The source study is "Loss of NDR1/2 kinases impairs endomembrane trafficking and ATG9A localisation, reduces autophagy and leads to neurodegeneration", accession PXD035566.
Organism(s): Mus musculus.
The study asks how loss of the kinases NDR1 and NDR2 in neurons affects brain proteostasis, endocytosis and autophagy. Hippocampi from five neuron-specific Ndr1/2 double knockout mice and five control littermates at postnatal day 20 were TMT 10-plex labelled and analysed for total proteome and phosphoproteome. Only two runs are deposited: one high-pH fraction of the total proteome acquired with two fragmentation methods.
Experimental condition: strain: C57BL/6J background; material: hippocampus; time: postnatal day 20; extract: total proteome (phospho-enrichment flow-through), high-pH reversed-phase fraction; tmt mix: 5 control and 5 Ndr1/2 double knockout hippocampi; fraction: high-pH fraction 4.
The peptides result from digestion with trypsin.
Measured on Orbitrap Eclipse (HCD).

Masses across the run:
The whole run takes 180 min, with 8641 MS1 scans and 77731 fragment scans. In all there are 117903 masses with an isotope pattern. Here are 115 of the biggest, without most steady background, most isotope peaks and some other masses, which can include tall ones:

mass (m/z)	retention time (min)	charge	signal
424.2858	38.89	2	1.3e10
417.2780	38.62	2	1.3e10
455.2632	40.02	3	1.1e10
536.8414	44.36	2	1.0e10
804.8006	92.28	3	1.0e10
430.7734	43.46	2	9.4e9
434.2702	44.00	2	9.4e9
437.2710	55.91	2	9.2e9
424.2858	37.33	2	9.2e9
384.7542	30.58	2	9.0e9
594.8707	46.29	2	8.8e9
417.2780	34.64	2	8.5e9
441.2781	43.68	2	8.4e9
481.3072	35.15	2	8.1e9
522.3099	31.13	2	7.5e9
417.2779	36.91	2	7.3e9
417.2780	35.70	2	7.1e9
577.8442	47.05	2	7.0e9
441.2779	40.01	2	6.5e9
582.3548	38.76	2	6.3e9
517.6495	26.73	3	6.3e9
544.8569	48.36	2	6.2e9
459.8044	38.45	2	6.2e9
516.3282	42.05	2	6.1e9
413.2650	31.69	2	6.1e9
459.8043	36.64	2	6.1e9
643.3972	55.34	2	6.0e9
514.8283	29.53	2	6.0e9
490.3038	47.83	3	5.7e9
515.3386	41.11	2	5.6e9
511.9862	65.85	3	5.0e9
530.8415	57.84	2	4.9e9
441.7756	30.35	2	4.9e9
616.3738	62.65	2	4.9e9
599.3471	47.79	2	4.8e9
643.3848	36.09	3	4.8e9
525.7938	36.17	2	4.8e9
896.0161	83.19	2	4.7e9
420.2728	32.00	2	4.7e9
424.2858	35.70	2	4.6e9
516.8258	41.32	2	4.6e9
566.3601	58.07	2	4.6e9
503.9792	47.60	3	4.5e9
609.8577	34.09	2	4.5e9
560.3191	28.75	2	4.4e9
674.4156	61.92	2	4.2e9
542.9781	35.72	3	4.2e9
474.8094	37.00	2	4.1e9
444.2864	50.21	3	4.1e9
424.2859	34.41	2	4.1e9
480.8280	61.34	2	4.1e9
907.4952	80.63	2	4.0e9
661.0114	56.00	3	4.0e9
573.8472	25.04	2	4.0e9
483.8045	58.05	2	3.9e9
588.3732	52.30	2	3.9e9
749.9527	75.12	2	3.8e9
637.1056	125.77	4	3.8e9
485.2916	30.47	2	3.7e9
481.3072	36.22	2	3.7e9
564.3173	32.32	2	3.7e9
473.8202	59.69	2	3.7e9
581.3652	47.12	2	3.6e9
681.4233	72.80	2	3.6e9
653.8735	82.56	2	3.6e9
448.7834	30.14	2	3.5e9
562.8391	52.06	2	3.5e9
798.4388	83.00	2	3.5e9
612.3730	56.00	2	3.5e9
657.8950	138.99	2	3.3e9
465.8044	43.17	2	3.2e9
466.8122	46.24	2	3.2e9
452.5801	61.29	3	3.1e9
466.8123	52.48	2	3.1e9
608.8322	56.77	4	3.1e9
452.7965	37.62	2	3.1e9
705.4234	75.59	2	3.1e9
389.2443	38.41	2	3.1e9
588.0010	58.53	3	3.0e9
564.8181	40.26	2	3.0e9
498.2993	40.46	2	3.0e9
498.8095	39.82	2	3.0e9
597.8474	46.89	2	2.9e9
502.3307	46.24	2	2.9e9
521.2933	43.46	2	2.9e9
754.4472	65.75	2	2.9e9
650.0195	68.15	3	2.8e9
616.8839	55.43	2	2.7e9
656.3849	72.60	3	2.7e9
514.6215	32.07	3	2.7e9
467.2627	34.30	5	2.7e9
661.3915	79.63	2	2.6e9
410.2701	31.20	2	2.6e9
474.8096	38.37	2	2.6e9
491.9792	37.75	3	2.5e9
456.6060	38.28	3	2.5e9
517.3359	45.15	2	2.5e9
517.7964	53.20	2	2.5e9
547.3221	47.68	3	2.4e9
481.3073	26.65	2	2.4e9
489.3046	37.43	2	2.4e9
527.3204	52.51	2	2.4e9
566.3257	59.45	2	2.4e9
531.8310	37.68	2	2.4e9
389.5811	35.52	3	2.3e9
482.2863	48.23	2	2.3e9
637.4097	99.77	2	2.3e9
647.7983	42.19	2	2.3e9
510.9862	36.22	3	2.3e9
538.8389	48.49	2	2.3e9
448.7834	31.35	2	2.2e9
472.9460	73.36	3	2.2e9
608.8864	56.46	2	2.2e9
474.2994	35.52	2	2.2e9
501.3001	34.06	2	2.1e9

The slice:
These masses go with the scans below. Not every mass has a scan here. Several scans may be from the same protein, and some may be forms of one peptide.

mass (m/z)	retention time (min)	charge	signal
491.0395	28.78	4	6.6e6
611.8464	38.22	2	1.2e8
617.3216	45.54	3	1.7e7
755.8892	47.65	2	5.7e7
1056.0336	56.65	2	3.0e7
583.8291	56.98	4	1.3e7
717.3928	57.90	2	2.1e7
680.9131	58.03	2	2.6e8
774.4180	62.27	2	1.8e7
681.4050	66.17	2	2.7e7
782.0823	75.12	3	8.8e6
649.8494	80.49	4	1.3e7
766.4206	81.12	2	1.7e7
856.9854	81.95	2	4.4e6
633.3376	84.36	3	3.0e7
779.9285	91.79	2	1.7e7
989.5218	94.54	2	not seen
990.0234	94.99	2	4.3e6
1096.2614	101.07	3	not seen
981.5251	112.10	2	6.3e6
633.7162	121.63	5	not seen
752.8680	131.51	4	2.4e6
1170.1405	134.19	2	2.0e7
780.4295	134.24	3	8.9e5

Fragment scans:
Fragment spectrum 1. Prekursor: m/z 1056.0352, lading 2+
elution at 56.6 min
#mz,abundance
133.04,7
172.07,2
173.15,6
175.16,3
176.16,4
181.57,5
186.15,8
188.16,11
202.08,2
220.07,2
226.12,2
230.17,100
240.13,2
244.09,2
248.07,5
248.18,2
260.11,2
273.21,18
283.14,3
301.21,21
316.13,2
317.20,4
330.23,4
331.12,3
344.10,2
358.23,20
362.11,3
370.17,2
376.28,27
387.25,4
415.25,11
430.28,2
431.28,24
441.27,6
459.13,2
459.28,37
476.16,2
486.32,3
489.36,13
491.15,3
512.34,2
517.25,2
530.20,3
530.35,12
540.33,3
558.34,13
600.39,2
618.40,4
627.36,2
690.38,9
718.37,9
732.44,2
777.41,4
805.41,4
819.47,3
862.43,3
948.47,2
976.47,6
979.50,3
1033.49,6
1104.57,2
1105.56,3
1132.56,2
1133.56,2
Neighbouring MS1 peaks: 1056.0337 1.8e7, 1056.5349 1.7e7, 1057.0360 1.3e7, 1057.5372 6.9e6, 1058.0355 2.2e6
Fragment annotation: 133.04 C(cam) immonium, 172.07 int. GN, 202.08 int. SN, 220.07 int. C(cam)S-CO, 230.17 intact tag, 244.09 int. NE, 248.07 int. C(cam)S, 260.11 int. VC(cam), 273.21 a1, 301.21 b1, 316.13 int. SGNG, 330.23 a2, 331.12 int. SNE, 344.10 int. C(cam)SN-H2O, 358.23 b2, 362.11 int. C(cam)SN, 376.28 y1, 431.28 a3, 441.27 b3-H2O, 459.28 b3, 489.36 y2, 491.15 int. C(cam)SNE, 530.35 a4, 540.33 b4-H2O, 558.34 b4, 600.39 y3-H2O, 618.40 y3, 690.38 a5, 718.37 b5, 732.44 y4, 777.41 a6, 805.41 b6, 819.47 y5, 862.43 b7, 948.47 a8, 976.47 b8, 979.50 y6, 1033.49 b9, 1104.57 a10, 1132.56 b10, 1133.56 b10 isotope
Peptide matches:
#1 (tmt)-AGTVC(cam)SGNGVC(cam)SNELK(tmt), probability 0.99

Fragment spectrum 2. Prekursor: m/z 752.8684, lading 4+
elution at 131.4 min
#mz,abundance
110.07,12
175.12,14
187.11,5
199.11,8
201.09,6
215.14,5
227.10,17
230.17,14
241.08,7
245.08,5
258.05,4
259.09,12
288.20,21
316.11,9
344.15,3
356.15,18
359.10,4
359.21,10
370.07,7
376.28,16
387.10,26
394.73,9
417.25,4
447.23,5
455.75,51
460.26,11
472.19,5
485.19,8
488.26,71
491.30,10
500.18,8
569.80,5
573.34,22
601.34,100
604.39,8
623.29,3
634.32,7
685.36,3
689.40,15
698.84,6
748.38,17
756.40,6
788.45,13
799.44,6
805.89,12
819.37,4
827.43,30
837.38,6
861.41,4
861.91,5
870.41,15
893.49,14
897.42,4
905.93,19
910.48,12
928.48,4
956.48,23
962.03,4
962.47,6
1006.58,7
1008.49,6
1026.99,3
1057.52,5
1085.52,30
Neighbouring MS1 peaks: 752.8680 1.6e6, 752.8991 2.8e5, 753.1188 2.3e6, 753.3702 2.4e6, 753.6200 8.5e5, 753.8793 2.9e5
Fragment annotation: 110.07 H immonium, 175.12 y1, 199.11 int. PE-CO, 201.09 int. AE, 227.10 int. PE, 230.17 intact tag, 241.08 int. EE-H2O, 245.08 int. ED, 259.09 int. EE, 288.20 y2, 316.11 int. AED, 344.15 int. EDV, 356.15 int. PEE, 359.21 b1, 417.25 y3, 447.23 y7-NH3^2, 455.75 y7^2, 460.26 a2, 485.19 int. PEEE, 488.26 b2, 569.80 y9^2, 573.34 y4, 601.34 b3, 634.32 y10^2, 685.36 y5-NH3, 698.84 y11^2, 748.38 y12^2, 756.40 y6-NH3, 799.44 a5, 805.89 y13^2, 827.43 b5, 861.41 y14-H2O^2, 861.91 y14-NH3^2, 870.41 y14^2, 897.42 y15-NH3^2, 905.93 y15^2, 910.48 y7, 928.48 a6, 956.48 b6, 962.47 y16^2, 1008.49 y8-NH3, 1026.99 y17^2, 1057.52 a7, 1085.52 b7
Peptide matches:
#1 (tmt)-EEIPEEELAEDVEEIDHAERELR, probability 0.99

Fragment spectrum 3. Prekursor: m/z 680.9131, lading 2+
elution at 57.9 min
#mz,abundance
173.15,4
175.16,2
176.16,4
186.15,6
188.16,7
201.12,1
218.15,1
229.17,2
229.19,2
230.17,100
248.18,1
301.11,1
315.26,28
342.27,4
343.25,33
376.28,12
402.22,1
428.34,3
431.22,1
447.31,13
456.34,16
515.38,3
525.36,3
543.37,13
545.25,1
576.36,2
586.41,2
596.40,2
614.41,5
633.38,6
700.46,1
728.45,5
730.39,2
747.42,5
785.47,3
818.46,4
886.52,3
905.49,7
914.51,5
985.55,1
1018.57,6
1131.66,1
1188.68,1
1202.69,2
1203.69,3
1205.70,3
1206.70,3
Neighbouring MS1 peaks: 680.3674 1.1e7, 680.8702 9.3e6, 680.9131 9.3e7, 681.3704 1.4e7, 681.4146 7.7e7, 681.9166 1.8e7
Fragment annotation: 201.12 int. LS, 230.17 intact tag, 301.11 int. NGE, 315.26 a1, 343.25 b1, 376.28 y1, 428.34 a2, 447.31 y2, 456.34 b2, 515.38 a3, 525.36 b3-H2O, 543.37 b3, 576.36 y3, 586.41 a4, 596.40 b4-H2O, 614.41 b4, 633.38 y4, 700.46 a5, 728.45 b5, 730.39 y5-NH3, 747.42 y5, 785.47 b6, 818.46 y6, 886.52 a7, 905.49 y7, 914.51 b7, 985.55 b8, 1018.57 y8
Peptide matches:
#1 (tmt)-ILSANGEAK(tmt), probability 0.99

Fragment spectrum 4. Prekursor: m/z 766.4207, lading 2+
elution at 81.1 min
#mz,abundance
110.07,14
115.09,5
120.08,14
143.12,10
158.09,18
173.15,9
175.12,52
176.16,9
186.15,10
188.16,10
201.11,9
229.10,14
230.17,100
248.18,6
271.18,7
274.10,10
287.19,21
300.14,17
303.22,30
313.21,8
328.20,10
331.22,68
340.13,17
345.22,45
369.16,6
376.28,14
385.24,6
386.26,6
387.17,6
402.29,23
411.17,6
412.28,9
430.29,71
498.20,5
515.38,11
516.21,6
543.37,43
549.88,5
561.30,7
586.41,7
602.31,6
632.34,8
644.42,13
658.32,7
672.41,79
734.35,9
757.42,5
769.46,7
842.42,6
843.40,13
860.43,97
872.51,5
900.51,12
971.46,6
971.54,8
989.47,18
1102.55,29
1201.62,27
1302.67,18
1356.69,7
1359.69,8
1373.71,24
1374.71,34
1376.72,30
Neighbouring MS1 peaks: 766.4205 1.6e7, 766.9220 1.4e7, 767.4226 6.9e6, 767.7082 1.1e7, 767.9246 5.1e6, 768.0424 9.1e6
Fragment annotation: 158.09 y1-NH3, 175.12 y1, 201.11 int. PM-CO, 229.10 int. PM, 230.17 intact tag, 271.18 y2-NH3, 274.10 int. SEG, 300.14 int. PMA, 303.22 a1, 328.20 y3-NH3, 331.22 b1, 345.22 y3, 387.17 int. PMAS, 402.29 a2, 412.28 b2-H2O, 430.29 b2, 515.38 a3, 516.21 int. PMASE, 543.37 b3, 561.30 y5, 632.34 y6, 644.42 a4, 672.41 b4, 757.42 precursor-H2O^2, 769.46 b5, 842.42 y8-H2O, 843.40 y8-NH3, 860.43 y8, 872.51 a6, 900.51 b6, 971.46 y9-H2O, 971.54 b7, 989.47 y9, 1102.55 y10, 1201.62 y11
Peptide matches:
#1 (tmt)-TVIEPMASEGLR, probability 0.99

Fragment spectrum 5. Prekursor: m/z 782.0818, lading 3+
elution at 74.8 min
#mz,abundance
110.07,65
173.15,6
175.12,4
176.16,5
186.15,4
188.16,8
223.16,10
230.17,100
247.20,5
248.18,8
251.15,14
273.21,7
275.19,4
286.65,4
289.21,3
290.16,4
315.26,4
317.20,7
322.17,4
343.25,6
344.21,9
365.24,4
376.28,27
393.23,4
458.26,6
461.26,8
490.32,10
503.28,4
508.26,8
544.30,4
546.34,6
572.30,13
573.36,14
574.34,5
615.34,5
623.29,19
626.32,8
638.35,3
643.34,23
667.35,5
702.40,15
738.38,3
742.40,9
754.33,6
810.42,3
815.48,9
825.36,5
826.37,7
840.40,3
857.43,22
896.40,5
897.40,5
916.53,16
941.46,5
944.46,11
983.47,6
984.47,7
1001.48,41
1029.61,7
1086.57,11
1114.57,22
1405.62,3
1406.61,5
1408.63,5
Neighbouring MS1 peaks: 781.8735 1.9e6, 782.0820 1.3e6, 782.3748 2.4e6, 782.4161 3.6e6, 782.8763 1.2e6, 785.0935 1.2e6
Fragment annotation: 110.07 H immonium, 223.16 int. IH-CO, 230.17 intact tag, 251.15 int. IH, 344.21 b1, 376.28 y1, 458.26 b2, 490.32 y2, 544.30 a3, 572.30 b3, 573.36 y3-CH4SO, 615.34 a4, 626.32 b10^2, 643.34 b4, 702.40 y4-CH4SO, 742.40 b5, 815.48 y5-CH4SO, 840.40 b6-NH3, 857.43 b6, 916.53 y6-CH4SO, 944.46 b7, 983.47 b8-H2O, 984.47 b8-NH3, 1001.48 b8, 1029.61 y7-CH4SO, 1086.57 a9, 1114.57 b9
Peptide matches:
#1 (tmt)-NNNAVDSGIHLTIEM(ox)NK(tmt), probability 0.99
Likely interfering peptide: (tmt)-YDDMAAC(cam)MK(tmt) (2+), giving 508.26 b2, 623.29 b3, 667.35 y3, 738.38 y4, 754.33 b4, 825.36 b5, 896.40 b6

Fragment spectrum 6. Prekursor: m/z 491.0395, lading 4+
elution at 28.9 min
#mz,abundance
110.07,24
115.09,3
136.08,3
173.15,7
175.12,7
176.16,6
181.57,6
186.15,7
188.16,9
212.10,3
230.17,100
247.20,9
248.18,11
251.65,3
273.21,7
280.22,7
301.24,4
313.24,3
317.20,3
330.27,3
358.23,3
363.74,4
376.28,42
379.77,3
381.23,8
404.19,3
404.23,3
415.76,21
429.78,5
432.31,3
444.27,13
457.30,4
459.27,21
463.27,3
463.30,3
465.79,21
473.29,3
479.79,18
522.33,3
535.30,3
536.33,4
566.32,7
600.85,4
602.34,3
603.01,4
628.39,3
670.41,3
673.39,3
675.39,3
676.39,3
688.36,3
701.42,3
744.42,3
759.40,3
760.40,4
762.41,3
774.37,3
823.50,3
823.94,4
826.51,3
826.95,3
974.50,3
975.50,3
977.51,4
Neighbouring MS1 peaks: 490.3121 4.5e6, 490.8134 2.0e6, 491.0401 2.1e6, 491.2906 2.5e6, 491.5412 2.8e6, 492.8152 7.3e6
Fragment annotation: 230.17 intact tag, 376.28 y1, 381.23 y4^2, 415.76 b3^2, 444.27 b4^2, 473.29 y2-H2O, 479.79 b5^2, 536.33 b6^2, 566.32 y8^2, 600.85 b7^2, 744.42 y4-NH3
Peptide matches:
#1 (tmt)-K(tmt)QDGAIENRN(deam)K(tmt), probability 0.95
#2 (tmt)-K(tmt)QDGAIEN(deam)RNK(tmt), probability 0.05
Localization is not certain.

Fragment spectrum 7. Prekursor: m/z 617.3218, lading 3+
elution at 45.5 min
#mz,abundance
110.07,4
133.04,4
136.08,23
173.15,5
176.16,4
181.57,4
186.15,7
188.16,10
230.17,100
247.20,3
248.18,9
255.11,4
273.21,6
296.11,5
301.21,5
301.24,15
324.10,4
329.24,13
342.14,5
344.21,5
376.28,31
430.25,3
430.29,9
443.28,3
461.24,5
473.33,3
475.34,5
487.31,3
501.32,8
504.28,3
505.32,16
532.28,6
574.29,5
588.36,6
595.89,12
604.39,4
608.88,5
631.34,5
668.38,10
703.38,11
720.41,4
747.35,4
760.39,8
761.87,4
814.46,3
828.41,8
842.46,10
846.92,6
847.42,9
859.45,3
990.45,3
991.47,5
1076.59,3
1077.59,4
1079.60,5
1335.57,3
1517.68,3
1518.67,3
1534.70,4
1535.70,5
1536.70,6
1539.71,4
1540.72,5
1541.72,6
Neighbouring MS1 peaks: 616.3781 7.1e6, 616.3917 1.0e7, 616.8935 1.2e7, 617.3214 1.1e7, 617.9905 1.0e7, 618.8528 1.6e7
Fragment annotation: 133.04 C(cam) immonium, 136.08 Y immonium, 230.17 intact tag, 301.24 a1, 329.24 b1, 376.28 y1, 430.25 b6^2, 430.29 b2, 473.33 a3, 487.31 y2-H2O, 501.32 b3, 505.32 y2, 574.29 y6^2, 588.36 b4, 668.38 y3, 703.38 b5, 828.41 y4, 842.46 b6-NH3, 991.47 y5
Peptide matches:
#1 (tmt)-VTASDRYC(cam)YEK(tmt), probability 0.99

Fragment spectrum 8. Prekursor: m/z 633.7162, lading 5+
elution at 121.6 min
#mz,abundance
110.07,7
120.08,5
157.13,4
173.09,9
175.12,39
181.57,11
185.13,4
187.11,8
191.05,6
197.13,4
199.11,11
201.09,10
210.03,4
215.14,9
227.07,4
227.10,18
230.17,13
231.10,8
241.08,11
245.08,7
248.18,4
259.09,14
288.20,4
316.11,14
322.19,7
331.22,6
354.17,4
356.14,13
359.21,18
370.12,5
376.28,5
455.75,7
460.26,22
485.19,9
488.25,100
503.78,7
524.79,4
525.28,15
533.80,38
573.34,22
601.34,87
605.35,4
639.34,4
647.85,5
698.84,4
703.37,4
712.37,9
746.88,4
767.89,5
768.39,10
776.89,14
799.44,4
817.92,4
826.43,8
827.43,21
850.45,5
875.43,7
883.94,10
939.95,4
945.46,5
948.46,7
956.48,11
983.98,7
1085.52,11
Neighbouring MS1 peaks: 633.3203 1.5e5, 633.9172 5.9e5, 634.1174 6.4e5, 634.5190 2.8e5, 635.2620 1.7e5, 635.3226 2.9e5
Relative to scan 2, this peptide measures about 156.10 Da heavier. Shared peaks include scan 2's b1, b2, b3, b5, b6, b7 and y1. Shifted by that mass, divided by the ion's charge: scan 2's y3 to 573.34 (y4 here), y7^2 to 533.80 (y8^2 here), y9^2 to 647.85 (y10^2 here), y10^2 to 712.37 (y11^2 here), y11^2 to 776.89 (y12^2 here).
Fragment annotation: 110.07 H immonium, 157.13 int. LA-CO, 173.09 int. AE-CO, 175.12 y1, 185.13 int. LA, 199.11 int. PE-CO, 201.09 int. AE, 227.07 int. ED-H2O, 227.10 int. PE, 230.17 intact tag, 231.10 int. EE-CO, 241.08 int. EE-H2O, 245.08 int. ED, 259.09 int. EE, 316.11 int. AED, 331.22 y2, 356.14 int. PEE, 359.21 b1, 460.26 a2, 485.19 int. PEEE, 488.25 b2, 524.79 y8-H2O^2, 525.28 y8-NH3^2, 533.80 y8^2, 573.34 y4, 601.34 b3, 639.34 y10-NH3^2, 647.85 y10^2, 703.37 y11-H2O^2, 712.37 y11^2, 767.89 y12-H2O^2, 768.39 y12-NH3^2, 776.89 y12^2, 799.44 a5, 817.92 y13-NH3^2, 826.43 y13^2, 827.43 b5, 875.43 y14-NH3^2, 883.94 y14^2, 939.95 y15-NH3^2, 948.46 y15^2, 956.48 b6, 983.98 y16^2, 1085.52 b7
Peptide matches:
#1 (tmt)-EEIPEEELAEDVEEIDHAERELRR, probability 0.99

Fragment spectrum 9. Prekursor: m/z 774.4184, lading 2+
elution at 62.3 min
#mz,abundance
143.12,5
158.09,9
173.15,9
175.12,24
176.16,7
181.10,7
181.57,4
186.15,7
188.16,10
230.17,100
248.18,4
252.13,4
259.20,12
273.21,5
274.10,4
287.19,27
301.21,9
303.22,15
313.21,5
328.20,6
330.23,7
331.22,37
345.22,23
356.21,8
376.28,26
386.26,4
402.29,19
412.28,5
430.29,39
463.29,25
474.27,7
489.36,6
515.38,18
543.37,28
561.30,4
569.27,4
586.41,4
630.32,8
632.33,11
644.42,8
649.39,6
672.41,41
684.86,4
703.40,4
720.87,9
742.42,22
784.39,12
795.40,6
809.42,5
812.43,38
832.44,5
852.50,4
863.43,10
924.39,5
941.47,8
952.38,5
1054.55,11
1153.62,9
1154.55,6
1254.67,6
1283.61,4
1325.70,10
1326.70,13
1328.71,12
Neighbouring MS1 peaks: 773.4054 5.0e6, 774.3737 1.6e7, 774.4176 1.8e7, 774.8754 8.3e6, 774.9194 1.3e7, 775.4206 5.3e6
Compared with scan 4, the neutral mass is about 16.00 Da heavier. Shared peaks include scan 4's b1, b2, b3, b4, y1, y3, y5 and y6.
Fragment annotation: 158.09 y1-NH3, 175.12 y1, 230.17 intact tag, 274.10 int. SEG, 303.22 a1, 328.20 y3-NH3, 331.22 b1, 345.22 y3, 402.29 a2, 412.28 b2-H2O, 430.29 b2, 474.27 y4, 515.38 a3, 543.37 b3, 561.30 y5, 632.33 y6, 644.42 a4, 672.41 b4, 742.42 precursor-CH4SO^2, 812.43 y8-CH4SO, 852.50 b6-CH4SO, 941.47 y9-CH4SO, 1054.55 y10-CH4SO, 1153.62 y11-CH4SO
Peptide matches:
#1 (tmt)-TVIEPM(ox)ASEGLR, probability 0.99

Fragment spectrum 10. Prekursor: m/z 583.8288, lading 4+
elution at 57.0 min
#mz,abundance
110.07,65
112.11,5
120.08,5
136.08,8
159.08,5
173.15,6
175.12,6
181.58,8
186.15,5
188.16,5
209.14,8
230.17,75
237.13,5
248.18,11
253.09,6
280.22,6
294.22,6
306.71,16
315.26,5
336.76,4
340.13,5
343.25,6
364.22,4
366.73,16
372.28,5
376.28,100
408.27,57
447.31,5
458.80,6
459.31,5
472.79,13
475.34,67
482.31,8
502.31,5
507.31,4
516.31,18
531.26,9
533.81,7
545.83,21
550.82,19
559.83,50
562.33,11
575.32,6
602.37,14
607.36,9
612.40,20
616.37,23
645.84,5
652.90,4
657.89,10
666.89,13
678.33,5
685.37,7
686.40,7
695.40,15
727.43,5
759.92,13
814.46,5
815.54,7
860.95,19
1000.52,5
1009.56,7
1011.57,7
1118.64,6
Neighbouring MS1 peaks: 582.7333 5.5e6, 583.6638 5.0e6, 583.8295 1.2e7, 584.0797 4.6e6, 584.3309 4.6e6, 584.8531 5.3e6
Fragment annotation: 110.07 H immonium, 159.08 int. TG, 209.14 int. HV-CO, 230.17 intact tag, 237.13 int. HV, 253.09 int. DH, 294.22 b1^2, 306.71 y3^2, 340.13 int. SDH, 364.22 y4^2, 376.28 y1, 408.27 b3^2, 472.79 b4^2, 475.34 y2, 507.31 b5-H2O^2, 516.31 b5^2, 550.82 b6-H2O^2, 559.83 b6^2, 607.36 b7-H2O^2, 612.40 y3, 616.37 b7^2, 657.89 b8-H2O^2, 666.89 b8^2, 686.40 b9-H2O^2, 695.40 b9^2, 727.43 y4, 759.92 b10^2, 814.46 y5, 815.54 b3, 860.95 b12^2, 1000.52 y7, 1118.64 b6
Peptide matches:
#1 (tmt)-K(tmt)IDESSLTGESDHVK(tmt), probability 0.99

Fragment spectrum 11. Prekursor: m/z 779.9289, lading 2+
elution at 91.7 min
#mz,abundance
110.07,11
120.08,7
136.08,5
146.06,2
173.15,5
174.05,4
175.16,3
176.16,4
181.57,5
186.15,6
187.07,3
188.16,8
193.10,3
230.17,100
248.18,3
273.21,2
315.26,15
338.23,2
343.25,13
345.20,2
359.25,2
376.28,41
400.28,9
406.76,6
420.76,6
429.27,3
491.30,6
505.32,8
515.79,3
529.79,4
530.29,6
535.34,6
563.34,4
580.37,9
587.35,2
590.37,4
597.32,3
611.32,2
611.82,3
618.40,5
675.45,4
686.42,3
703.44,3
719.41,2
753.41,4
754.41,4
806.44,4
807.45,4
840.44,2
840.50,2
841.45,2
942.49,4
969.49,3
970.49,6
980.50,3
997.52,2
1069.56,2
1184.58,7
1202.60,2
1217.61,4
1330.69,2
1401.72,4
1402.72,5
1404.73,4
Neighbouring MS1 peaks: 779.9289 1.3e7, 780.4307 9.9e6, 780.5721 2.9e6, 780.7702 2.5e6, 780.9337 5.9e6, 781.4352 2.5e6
Fragment annotation: -
Peptide matches: unidentified

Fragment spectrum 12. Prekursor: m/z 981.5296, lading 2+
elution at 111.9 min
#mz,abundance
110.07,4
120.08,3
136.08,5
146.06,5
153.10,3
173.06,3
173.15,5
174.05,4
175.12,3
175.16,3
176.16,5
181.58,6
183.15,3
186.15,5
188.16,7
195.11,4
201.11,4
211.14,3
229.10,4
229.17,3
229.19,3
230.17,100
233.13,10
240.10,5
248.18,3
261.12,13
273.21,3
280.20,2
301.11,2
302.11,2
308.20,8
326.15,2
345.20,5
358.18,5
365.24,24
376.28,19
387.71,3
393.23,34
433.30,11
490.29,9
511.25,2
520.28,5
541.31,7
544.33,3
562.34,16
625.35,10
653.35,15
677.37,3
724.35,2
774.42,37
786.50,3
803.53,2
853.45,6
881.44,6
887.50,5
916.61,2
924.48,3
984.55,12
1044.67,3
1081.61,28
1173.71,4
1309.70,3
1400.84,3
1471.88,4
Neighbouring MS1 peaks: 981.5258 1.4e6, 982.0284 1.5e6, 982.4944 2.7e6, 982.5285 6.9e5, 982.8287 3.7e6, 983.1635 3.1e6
Fragment annotation: 136.08 Y immonium, 183.15 int. PL-CO, 195.11 int. PP, 201.11 int. PM-CO, 211.14 int. PL, 229.10 int. PM, 230.17 intact tag, 233.13 int. PY-CO, 261.12 int. PY, 308.20 int. PPL, 326.15 int. PMP, 358.18 int. PYP, 365.24 a1, 376.28 y1, 393.23 b1, 433.30 y2, 490.29 b2, 520.28 int. PPLPD, 541.31 y8^2, 544.33 y3-H2O, 562.34 y3, 625.35 a3, 653.35 b3, 677.37 y4, 774.42 y5, 853.45 a5, 881.44 b5, 887.50 y6, 984.55 y7, 1081.61 y8, 1309.70 y10
Peptide matches:
#1 (tmt)-YPYPMPPLPDEGK(tmt), probability 0.99

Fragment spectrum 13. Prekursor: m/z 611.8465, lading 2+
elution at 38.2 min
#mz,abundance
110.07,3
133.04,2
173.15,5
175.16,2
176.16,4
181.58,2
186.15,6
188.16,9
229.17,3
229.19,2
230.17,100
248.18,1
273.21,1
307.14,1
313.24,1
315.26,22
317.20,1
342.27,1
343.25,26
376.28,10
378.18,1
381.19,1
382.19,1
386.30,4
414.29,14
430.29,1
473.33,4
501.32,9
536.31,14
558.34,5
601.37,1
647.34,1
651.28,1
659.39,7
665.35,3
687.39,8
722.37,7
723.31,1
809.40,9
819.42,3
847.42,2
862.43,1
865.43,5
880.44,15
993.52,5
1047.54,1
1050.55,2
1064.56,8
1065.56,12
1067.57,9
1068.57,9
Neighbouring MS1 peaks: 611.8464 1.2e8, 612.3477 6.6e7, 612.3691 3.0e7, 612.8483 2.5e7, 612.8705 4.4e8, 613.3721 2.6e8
Fragment annotation: 133.04 C(cam) immonium, 230.17 intact tag, 315.26 a1, 343.25 b1, 376.28 y1, 386.30 a2, 414.29 b2, 473.33 a3, 501.32 b3, 536.31 y2, 558.34 b4, 647.34 y3-H2O, 659.39 a5, 665.35 y3, 687.39 b5, 722.37 y4, 809.40 y5, 819.42 a6, 847.42 b6, 862.43 y6-H2O, 880.44 y6
Peptide matches:
#1 (tmt)-LASGEC(cam)K(tmt), probability 0.99

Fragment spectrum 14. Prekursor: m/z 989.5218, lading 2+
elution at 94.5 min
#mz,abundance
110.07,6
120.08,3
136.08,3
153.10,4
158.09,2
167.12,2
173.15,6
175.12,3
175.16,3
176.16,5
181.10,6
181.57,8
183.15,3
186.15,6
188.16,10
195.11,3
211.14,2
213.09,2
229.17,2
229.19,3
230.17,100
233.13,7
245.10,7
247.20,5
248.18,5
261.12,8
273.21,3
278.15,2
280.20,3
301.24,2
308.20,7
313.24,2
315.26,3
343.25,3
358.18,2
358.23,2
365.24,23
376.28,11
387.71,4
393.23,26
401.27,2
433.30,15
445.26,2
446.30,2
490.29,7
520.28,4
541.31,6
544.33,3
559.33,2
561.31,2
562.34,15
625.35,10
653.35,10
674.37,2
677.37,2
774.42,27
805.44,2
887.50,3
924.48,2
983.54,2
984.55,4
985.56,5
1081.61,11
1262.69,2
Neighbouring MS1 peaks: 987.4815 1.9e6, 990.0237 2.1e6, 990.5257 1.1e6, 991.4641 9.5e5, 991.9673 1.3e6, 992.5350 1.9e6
Compared with scan 12, the neutral mass is about 15.98 Da heavier. Recurring here: scan 12's y2, y3, y4, y5, y6, y7, y8 and y8^2.
Fragment annotation: 136.08 Y immonium, 230.17 intact tag, 308.20 int. PPL, 358.18 int. PYP, 365.24 a1, 376.28 y1, 393.23 b1, 433.30 y2, 490.29 b2, 520.28 int. PPLPD, 541.31 y8^2, 544.33 y3-H2O, 562.34 y3, 625.35 a3, 653.35 b3, 677.37 y4, 774.42 y5, 887.50 y6, 984.55 y7, 1081.61 y8
Peptide matches:
#1 (tmt)-YPYPM(ox)PPLPDEGK(tmt), probability 0.99

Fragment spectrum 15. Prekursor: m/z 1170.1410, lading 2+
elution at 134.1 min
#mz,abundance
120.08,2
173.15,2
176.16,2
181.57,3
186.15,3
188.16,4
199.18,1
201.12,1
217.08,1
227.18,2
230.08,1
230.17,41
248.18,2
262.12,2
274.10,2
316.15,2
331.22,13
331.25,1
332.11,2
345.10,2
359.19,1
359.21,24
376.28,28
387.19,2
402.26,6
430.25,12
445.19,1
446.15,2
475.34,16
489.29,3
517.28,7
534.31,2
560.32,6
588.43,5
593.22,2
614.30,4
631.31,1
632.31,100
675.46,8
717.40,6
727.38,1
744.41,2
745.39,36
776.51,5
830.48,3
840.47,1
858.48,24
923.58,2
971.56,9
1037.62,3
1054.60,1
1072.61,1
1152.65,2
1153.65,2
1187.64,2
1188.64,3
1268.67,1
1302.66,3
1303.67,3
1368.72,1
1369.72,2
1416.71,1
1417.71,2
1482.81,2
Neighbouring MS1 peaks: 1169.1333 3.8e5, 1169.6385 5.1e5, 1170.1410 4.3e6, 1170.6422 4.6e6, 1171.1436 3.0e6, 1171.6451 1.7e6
Fragment annotation: 120.08 F immonium, 199.18 int. II-CO, 201.12 int. SI, 217.08 int. TD, 227.18 int. II, 230.08 int. DN, 230.17 intact tag, 262.12 int. NF, 274.10 int. ASD, 316.15 int. SDI, 331.22 a1, 332.11 int. TDD, 345.10 int. DDN, 359.21 b1, 376.28 y1, 387.19 int. ASDI, 402.26 a2, 430.25 b2, 445.19 int. LTDD, 446.15 int. TDDN, 475.34 y2, 489.29 a3, 517.28 b3, 588.43 y3, 614.30 b4-H2O, 632.31 b4, 675.46 y4, 717.40 a5, 727.38 b5-H2O, 745.39 b5, 776.51 y5, 830.48 a6, 840.47 b6-H2O, 858.48 b6, 923.58 y6, 971.56 b7, 1037.62 y7, 1054.60 b8-H2O, 1072.61 b8, 1152.65 y8, 1153.65 y8 isotope, 1187.64 b9, 1188.64 b9 isotope, 1302.66 b10, 1303.67 b10 isotope, 1368.72 y10, 1369.72 y10 isotope, 1416.71 b11, 1417.71 b11 isotope
Peptide matches:
#1 (tmt)-EASDIILTDDNFTSIVK(tmt), probability 0.99

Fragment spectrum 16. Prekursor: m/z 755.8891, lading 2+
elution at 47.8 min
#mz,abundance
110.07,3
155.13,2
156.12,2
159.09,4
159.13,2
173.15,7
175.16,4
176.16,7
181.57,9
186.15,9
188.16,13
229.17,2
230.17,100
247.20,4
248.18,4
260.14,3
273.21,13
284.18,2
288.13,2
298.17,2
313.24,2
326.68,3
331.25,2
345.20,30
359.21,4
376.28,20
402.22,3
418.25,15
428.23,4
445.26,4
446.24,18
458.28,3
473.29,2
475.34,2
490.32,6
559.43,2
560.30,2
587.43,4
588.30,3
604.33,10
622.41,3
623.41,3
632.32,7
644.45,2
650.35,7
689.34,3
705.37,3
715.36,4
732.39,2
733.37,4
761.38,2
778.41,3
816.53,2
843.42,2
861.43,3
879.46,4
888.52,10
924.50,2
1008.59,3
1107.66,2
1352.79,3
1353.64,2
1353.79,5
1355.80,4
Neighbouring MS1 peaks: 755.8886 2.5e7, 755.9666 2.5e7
Fragment annotation: 159.09 W immonium, 230.17 intact tag, 345.20 b1, 376.28 y1, 418.25 a2, 428.23 b2-H2O, 446.24 b2, 473.29 y2-NH3, 490.32 y2, 604.33 a3, 632.32 b3, 650.35 y3, 705.37 a4, 715.36 b4-H2O, 733.37 b4, 761.38 y4-NH3, 778.41 y4, 843.42 b5-H2O, 861.43 b5, 879.46 y5
Peptide matches:
#1 (tmt)-DTWTQC(cam)NK(tmt), probability 0.99

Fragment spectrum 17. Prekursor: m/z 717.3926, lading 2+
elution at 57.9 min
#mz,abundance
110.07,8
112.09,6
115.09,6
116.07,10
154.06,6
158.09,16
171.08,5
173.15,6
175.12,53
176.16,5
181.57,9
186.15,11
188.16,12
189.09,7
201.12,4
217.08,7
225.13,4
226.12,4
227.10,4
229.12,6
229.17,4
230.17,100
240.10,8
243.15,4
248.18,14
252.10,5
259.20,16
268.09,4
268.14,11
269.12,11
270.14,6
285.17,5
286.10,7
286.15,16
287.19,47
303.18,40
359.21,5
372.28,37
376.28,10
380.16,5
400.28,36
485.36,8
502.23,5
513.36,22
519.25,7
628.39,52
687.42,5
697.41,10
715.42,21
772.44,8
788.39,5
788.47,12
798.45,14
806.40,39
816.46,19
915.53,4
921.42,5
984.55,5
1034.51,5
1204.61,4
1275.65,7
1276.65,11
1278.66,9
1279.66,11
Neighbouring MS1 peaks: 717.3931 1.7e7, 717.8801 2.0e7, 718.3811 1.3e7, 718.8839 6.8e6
Fragment annotation: 112.09 R-NH3 immonium, 158.09 y1-NH3, 171.08 int. ST-H2O, 175.12 y1, 189.09 int. ST, 201.12 int. TV, 217.08 int. SE, 229.12 int. ID, 230.17 intact tag, 259.20 a1, 285.17 y2-H2O, 286.15 y2-NH3, 287.19 b1, 303.18 y2, 372.28 a2, 400.28 b2, 485.36 a3, 502.23 y4-NH3, 513.36 b3, 519.25 y4, 628.39 b4, 687.42 a5, 697.41 b5-H2O, 715.42 b5, 788.39 y7-H2O, 788.47 a6, 798.45 b6-H2O, 806.40 y7, 816.46 b6, 915.53 b7, 921.42 y8, 984.55 b8-H2O, 1034.51 y9
Peptide matches:
#1 (tmt)-GIIDSTVSEQR, probability 0.99

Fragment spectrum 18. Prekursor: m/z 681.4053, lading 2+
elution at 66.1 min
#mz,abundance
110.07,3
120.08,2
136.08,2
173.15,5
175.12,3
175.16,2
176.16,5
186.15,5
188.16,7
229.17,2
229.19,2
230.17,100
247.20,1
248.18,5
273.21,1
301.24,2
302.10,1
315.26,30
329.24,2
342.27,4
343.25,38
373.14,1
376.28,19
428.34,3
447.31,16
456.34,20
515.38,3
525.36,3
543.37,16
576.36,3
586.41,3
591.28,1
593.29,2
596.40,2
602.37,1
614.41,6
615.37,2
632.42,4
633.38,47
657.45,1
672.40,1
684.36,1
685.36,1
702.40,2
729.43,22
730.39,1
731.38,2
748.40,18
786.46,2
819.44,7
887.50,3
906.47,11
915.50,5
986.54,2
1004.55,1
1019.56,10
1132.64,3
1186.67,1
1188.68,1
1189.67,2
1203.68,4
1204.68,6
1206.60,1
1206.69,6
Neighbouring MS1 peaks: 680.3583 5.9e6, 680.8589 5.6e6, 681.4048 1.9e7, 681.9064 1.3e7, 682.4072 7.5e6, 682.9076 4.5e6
Compared with scan 3, this peptide measures about 0.98 Da heavier. The peaks in common include that scan's b1, b2, b3, b4, y1, y2, y3 and y4. Moved by the same mass: scan 3's b5 to 729.43, b6 to 786.46, b7 to 915.50, b8 to 986.54, y5 to 748.40.
Fragment annotation: 230.17 intact tag, 302.10 int. N(deam)GE, 315.26 a1, 343.25 b1, 373.14 int. AN(deam)GE, 376.28 y1, 428.34 a2, 447.31 y2, 456.34 b2, 515.38 a3, 525.36 b3-H2O, 543.37 b3, 576.36 y3, 586.41 a4, 596.40 b4-H2O, 614.41 b4, 615.37 y4-H2O, 633.38 y4, 672.40 precursor-H2O^2, 729.43 b5, 730.39 y5-H2O, 731.38 y5-NH3, 748.40 y5, 786.46 b6, 819.44 y6, 887.50 a7, 906.47 y7, 915.50 b7, 986.54 b8, 1019.56 y8
Peptide matches:
#1 (tmt)-ILSAN(deam)GEAK(tmt), probability 0.99

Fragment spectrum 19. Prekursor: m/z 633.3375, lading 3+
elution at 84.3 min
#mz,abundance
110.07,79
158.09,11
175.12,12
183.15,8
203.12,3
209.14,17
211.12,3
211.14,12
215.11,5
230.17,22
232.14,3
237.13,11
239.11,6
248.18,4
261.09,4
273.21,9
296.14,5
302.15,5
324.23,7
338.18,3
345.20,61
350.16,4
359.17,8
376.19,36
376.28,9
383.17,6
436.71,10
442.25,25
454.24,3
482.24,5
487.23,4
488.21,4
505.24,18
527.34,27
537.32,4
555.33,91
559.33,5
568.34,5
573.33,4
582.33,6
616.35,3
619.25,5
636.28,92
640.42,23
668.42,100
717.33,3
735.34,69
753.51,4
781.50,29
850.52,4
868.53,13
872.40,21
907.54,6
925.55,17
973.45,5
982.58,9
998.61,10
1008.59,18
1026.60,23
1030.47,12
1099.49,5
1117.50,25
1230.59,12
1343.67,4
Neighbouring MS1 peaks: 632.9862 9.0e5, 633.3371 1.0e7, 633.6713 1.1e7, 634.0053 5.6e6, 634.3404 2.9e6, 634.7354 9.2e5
Fragment annotation: 110.07 H immonium, 158.09 y1-NH3, 175.12 y1, 183.15 int. PL-CO, 209.14 int. HV-CO, 211.12 int. TH-CO, 211.14 int. PL, 215.11 y2-NH3, 230.17 intact tag, 232.14 y2, 237.13 int. HV, 239.11 int. TH, 261.09 int. ME, 296.14 int. GTH, 302.15 y3-NH3, 324.23 int. PLL, 338.18 int. THV, 345.20 b1, 359.17 y4-NH3, 376.19 y4, 383.17 int. SGTH, 436.71 y8^2, 442.25 b2, 487.23 y9^2, 488.21 y5-NH3, 505.24 y5, 527.34 a3, 537.32 b3-H2O, 555.33 b3, 573.33 b9-H2O^2, 582.33 b9^2, 619.25 y6-NH3, 636.28 y6, 640.42 a4, 668.42 b4, 717.33 y7-H2O, 735.34 y7, 753.51 a5, 781.50 b5, 850.52 b6-H2O, 868.53 b6, 872.40 y8, 907.54 b7-H2O, 925.55 b7, 973.45 y9, 998.61 a8, 1008.59 b8-H2O, 1026.60 b8, 1030.47 y10, 1099.49 y11-H2O, 1117.50 y11, 1230.59 y12, 1343.67 y13
Peptide matches:
#1 (tmt)-DPLLLSGTHVMEGSGR, probability 0.99

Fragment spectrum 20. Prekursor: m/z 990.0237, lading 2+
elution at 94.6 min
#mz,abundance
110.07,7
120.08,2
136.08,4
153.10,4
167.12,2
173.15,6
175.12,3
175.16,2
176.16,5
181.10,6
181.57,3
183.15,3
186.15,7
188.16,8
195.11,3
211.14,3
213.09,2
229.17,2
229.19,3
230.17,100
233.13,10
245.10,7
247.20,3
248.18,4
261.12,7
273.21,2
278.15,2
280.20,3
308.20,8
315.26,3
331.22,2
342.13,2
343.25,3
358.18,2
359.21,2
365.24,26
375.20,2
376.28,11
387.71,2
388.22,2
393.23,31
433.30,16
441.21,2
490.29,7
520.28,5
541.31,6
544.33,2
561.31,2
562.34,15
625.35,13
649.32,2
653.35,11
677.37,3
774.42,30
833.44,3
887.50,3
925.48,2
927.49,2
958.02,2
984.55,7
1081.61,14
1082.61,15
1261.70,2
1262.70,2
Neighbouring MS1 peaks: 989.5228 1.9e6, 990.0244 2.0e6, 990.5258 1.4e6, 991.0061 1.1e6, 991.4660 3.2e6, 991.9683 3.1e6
Fragment annotation: 136.08 Y immonium, 167.12 int. PP-CO, 183.15 int. PL-CO, 195.11 int. PP, 211.14 int. PL, 213.09 int. PD, 230.17 intact tag, 233.13 int. PY-CO, 245.10 int. PM(ox), 261.12 int. PY, 308.20 int. PPL, 342.13 int. PDE, 358.18 int. PYP, 365.24 a1, 376.28 y1, 393.23 b1, 433.30 y2, 490.29 b2, 520.28 int. PPLPD, 541.31 y8^2, 544.33 y3-H2O, 562.34 y3, 625.35 a3, 649.32 int. PPLPDE, 653.35 b3, 677.37 y4, 774.42 y5, 833.44 b5-CH4SO, 887.50 y6, 984.55 y7, 1081.61 y8, 1082.61 y8 isotope, 1261.70 y10-CH4SO, 1262.70 y10-CH4SO isotope
Peptide matches:
#1 (tmt)-YPYPM(ox)PPLPDEGK(tmt) as its M+1 isotope, probability 0.95

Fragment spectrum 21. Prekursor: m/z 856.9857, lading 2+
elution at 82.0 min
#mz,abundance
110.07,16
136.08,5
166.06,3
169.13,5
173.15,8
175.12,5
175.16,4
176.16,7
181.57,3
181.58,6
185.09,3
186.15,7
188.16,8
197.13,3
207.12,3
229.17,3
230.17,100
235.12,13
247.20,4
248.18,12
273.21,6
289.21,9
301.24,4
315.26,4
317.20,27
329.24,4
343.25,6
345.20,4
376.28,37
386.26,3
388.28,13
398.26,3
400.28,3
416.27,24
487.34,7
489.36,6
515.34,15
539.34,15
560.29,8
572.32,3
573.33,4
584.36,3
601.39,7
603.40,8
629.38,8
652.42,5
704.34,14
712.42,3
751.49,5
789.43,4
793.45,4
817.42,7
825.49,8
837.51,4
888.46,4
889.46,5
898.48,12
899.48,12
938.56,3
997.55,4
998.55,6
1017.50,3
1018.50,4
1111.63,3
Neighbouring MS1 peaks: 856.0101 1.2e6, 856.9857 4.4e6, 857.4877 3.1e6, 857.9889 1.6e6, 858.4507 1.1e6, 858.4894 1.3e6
Fragment annotation: 136.08 Y immonium, 230.17 intact tag, 289.21 a1, 317.20 b1, 376.28 y1, 388.28 a2, 398.26 b2-H2O, 416.27 b2, 487.34 a3, 515.34 b3, 539.34 y2, 601.39 a4, 629.38 b4, 652.42 y3, 712.42 b5-CH4SO, 751.49 y4, 898.48 b7-CH4SO, 899.48 b7-CH4SO isotope, 997.55 b8-CH4SO
Peptide matches:
#1 (tmt)-SVVNM(ox)ADVIYK(tmt), probability 0.99
Likely interfering peptide: (tmt)-SQDSGIAEM(ox)EELPVPHNIK(tmt) (3+), giving 489.36 y2, 560.29 b3, 603.40 y3, 704.34 b5, 817.42 b6, 837.51 y5, 888.46 b7, 1017.50 b8

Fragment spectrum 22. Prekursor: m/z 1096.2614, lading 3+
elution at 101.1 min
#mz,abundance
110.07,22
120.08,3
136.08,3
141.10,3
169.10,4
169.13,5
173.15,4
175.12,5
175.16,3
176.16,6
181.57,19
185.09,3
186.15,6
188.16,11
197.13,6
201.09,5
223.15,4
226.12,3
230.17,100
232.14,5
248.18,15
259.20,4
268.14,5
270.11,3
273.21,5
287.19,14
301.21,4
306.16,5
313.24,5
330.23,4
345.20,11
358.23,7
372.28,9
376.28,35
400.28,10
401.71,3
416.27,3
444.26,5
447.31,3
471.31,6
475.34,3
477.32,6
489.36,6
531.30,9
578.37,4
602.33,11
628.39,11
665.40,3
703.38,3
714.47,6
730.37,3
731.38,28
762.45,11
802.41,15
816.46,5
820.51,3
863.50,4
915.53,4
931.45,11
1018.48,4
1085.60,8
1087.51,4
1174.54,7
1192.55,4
Fragment annotation: 230.17 intact tag, 259.20 a1, 287.19 b1, 372.28 a2, 376.28 y1, 400.28 b2, 489.36 y2, 628.39 b4, 714.47 y5, 816.46 b6, 915.53 b7
Peptide matches:
#1 (tmt)-GIIDSTVSEQRQVVAVTGDGTNDGPALK(tmt) as its M+1 isotope, probability 0.90

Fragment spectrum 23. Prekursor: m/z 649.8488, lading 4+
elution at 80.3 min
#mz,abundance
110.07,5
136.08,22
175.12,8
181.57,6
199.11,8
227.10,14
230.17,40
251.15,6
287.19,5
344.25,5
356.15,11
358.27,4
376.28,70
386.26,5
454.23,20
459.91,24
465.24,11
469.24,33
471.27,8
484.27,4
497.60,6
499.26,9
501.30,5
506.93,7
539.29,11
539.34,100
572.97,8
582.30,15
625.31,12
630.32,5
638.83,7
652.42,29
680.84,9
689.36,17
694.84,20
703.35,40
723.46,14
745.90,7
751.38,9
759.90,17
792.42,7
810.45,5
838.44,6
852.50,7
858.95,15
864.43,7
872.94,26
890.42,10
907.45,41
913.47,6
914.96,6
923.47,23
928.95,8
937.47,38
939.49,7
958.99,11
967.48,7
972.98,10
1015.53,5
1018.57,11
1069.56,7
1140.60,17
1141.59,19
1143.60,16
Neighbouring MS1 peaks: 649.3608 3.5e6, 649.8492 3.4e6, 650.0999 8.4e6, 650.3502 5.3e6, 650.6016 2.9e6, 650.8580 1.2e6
Fragment annotation: 136.08 Y immonium, 199.11 int. PE-CO, 227.10 int. PE, 230.17 intact tag, 251.15 b2^2, 356.15 int. PEE, 358.27 y1-H2O, 376.28 y1, 454.23 b5^2, 469.24 b9^3, 484.27 b2-NH3, 499.26 int. QDVR, 501.30 b2, 506.93 b10^3, 539.29 b11^3, 539.34 y2, 582.30 b12^3, 625.31 b13^3, 630.32 b8-NH3^2, 638.83 b8^2, 652.42 y3, 694.84 b9-NH3^2, 703.35 b9^2, 723.46 y4, 751.38 b10-NH3^2, 759.90 b10^2, 792.42 b4, 852.50 y5, 864.43 b12-NH3^2, 872.94 b12^2, 890.42 b5-NH3, 907.45 b5, 928.95 b13-NH3^2, 937.47 b13^2, 972.98 b14^2
Peptide matches:
#1 (tmt)-RDYQDVRNEIPEEALYK(tmt), probability 0.99

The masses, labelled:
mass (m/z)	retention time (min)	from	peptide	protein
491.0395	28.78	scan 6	(tmt)-K(tmt)QDGAIENRN(deam)K(tmt) (site uncertain)	Atp2b1
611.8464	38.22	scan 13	(tmt)-LASGEC(cam)K(tmt)	Adam22
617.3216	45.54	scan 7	(tmt)-VTASDRYC(cam)YEK(tmt)	Adam22
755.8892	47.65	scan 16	(tmt)-DTWTQC(cam)NK(tmt)	Adam22
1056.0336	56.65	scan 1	(tmt)-AGTVC(cam)SGNGVC(cam)SNELK(tmt)	Adam22
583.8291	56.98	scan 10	(tmt)-K(tmt)IDESSLTGESDHVK(tmt)	Atp2b1 (or a close relative)
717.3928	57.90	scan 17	(tmt)-GIIDSTVSEQR	Atp2b1
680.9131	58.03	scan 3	(tmt)-ILSANGEAK(tmt)	Atp2b1
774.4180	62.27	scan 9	(tmt)-TVIEPM(ox)ASEGLR	Atp2b1
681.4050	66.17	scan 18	(tmt)-ILSAN(deam)GEAK(tmt)	Atp2b1
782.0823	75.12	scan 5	(tmt)-NNNAVDSGIHLTIEM(ox)NK(tmt)	Atp2b1
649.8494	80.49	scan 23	(tmt)-RDYQDVRNEIPEEALYK(tmt)	Atp2b1
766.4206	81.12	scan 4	(tmt)-TVIEPMASEGLR	Atp2b1
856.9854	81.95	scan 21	(tmt)-SVVNM(ox)ADVIYK(tmt)	Adam22
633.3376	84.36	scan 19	(tmt)-DPLLLSGTHVMEGSGR	Atp2b1
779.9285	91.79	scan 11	no label	-
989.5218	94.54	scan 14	(tmt)-YPYPM(ox)PPLPDEGK(tmt)	Adam22
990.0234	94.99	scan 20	(tmt)-YPYPM(ox)PPLPDEGK(tmt) as its M+1 isotope	Adam22
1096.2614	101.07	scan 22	(tmt)-GIIDSTVSEQRQVVAVTGDGTNDGPALK(tmt) as its M+1 isotope	Atp2b1
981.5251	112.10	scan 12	(tmt)-YPYPMPPLPDEGK(tmt)	Adam22
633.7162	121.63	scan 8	(tmt)-EEIPEEELAEDVEEIDHAERELRR	Atp2b1
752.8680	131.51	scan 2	(tmt)-EEIPEEELAEDVEEIDHAERELR	Atp2b1
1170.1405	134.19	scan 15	(tmt)-EASDIILTDDNFTSIVK(tmt)	Atp2b1 (or a close relative)
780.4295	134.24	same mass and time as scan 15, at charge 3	(tmt)-EASDIILTDDNFTSIVK(tmt)	Atp2b1 (or a close relative)

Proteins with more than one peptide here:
- Scans 1, 7, 12, 13, 14, 16, 20 and 21: 6 peptides of Disintegrin and metalloproteinase domain-containing protein 22 (Adam22, Q9R1V6). These scans cover residues 266-276, 385-391, 560-570, 586-593, 682-697 and 878-890 of its 904 residues.
- Scans 2, 3, 4, 5, 6, 8, 9, 10, 15, 17, 18, 19, 22 and 23: 12 peptides of Plasma membrane calcium-transporting ATPase 1 (Atp2b1, G5E829). These scans cover residues 237-251, 257-272, 312-322, 558-574, 614-622, 635-646, 779-806, 824-840, 1079-1102 and 1186-1202 of its 1220 residues. 2 of the peptides could also come from a close relative.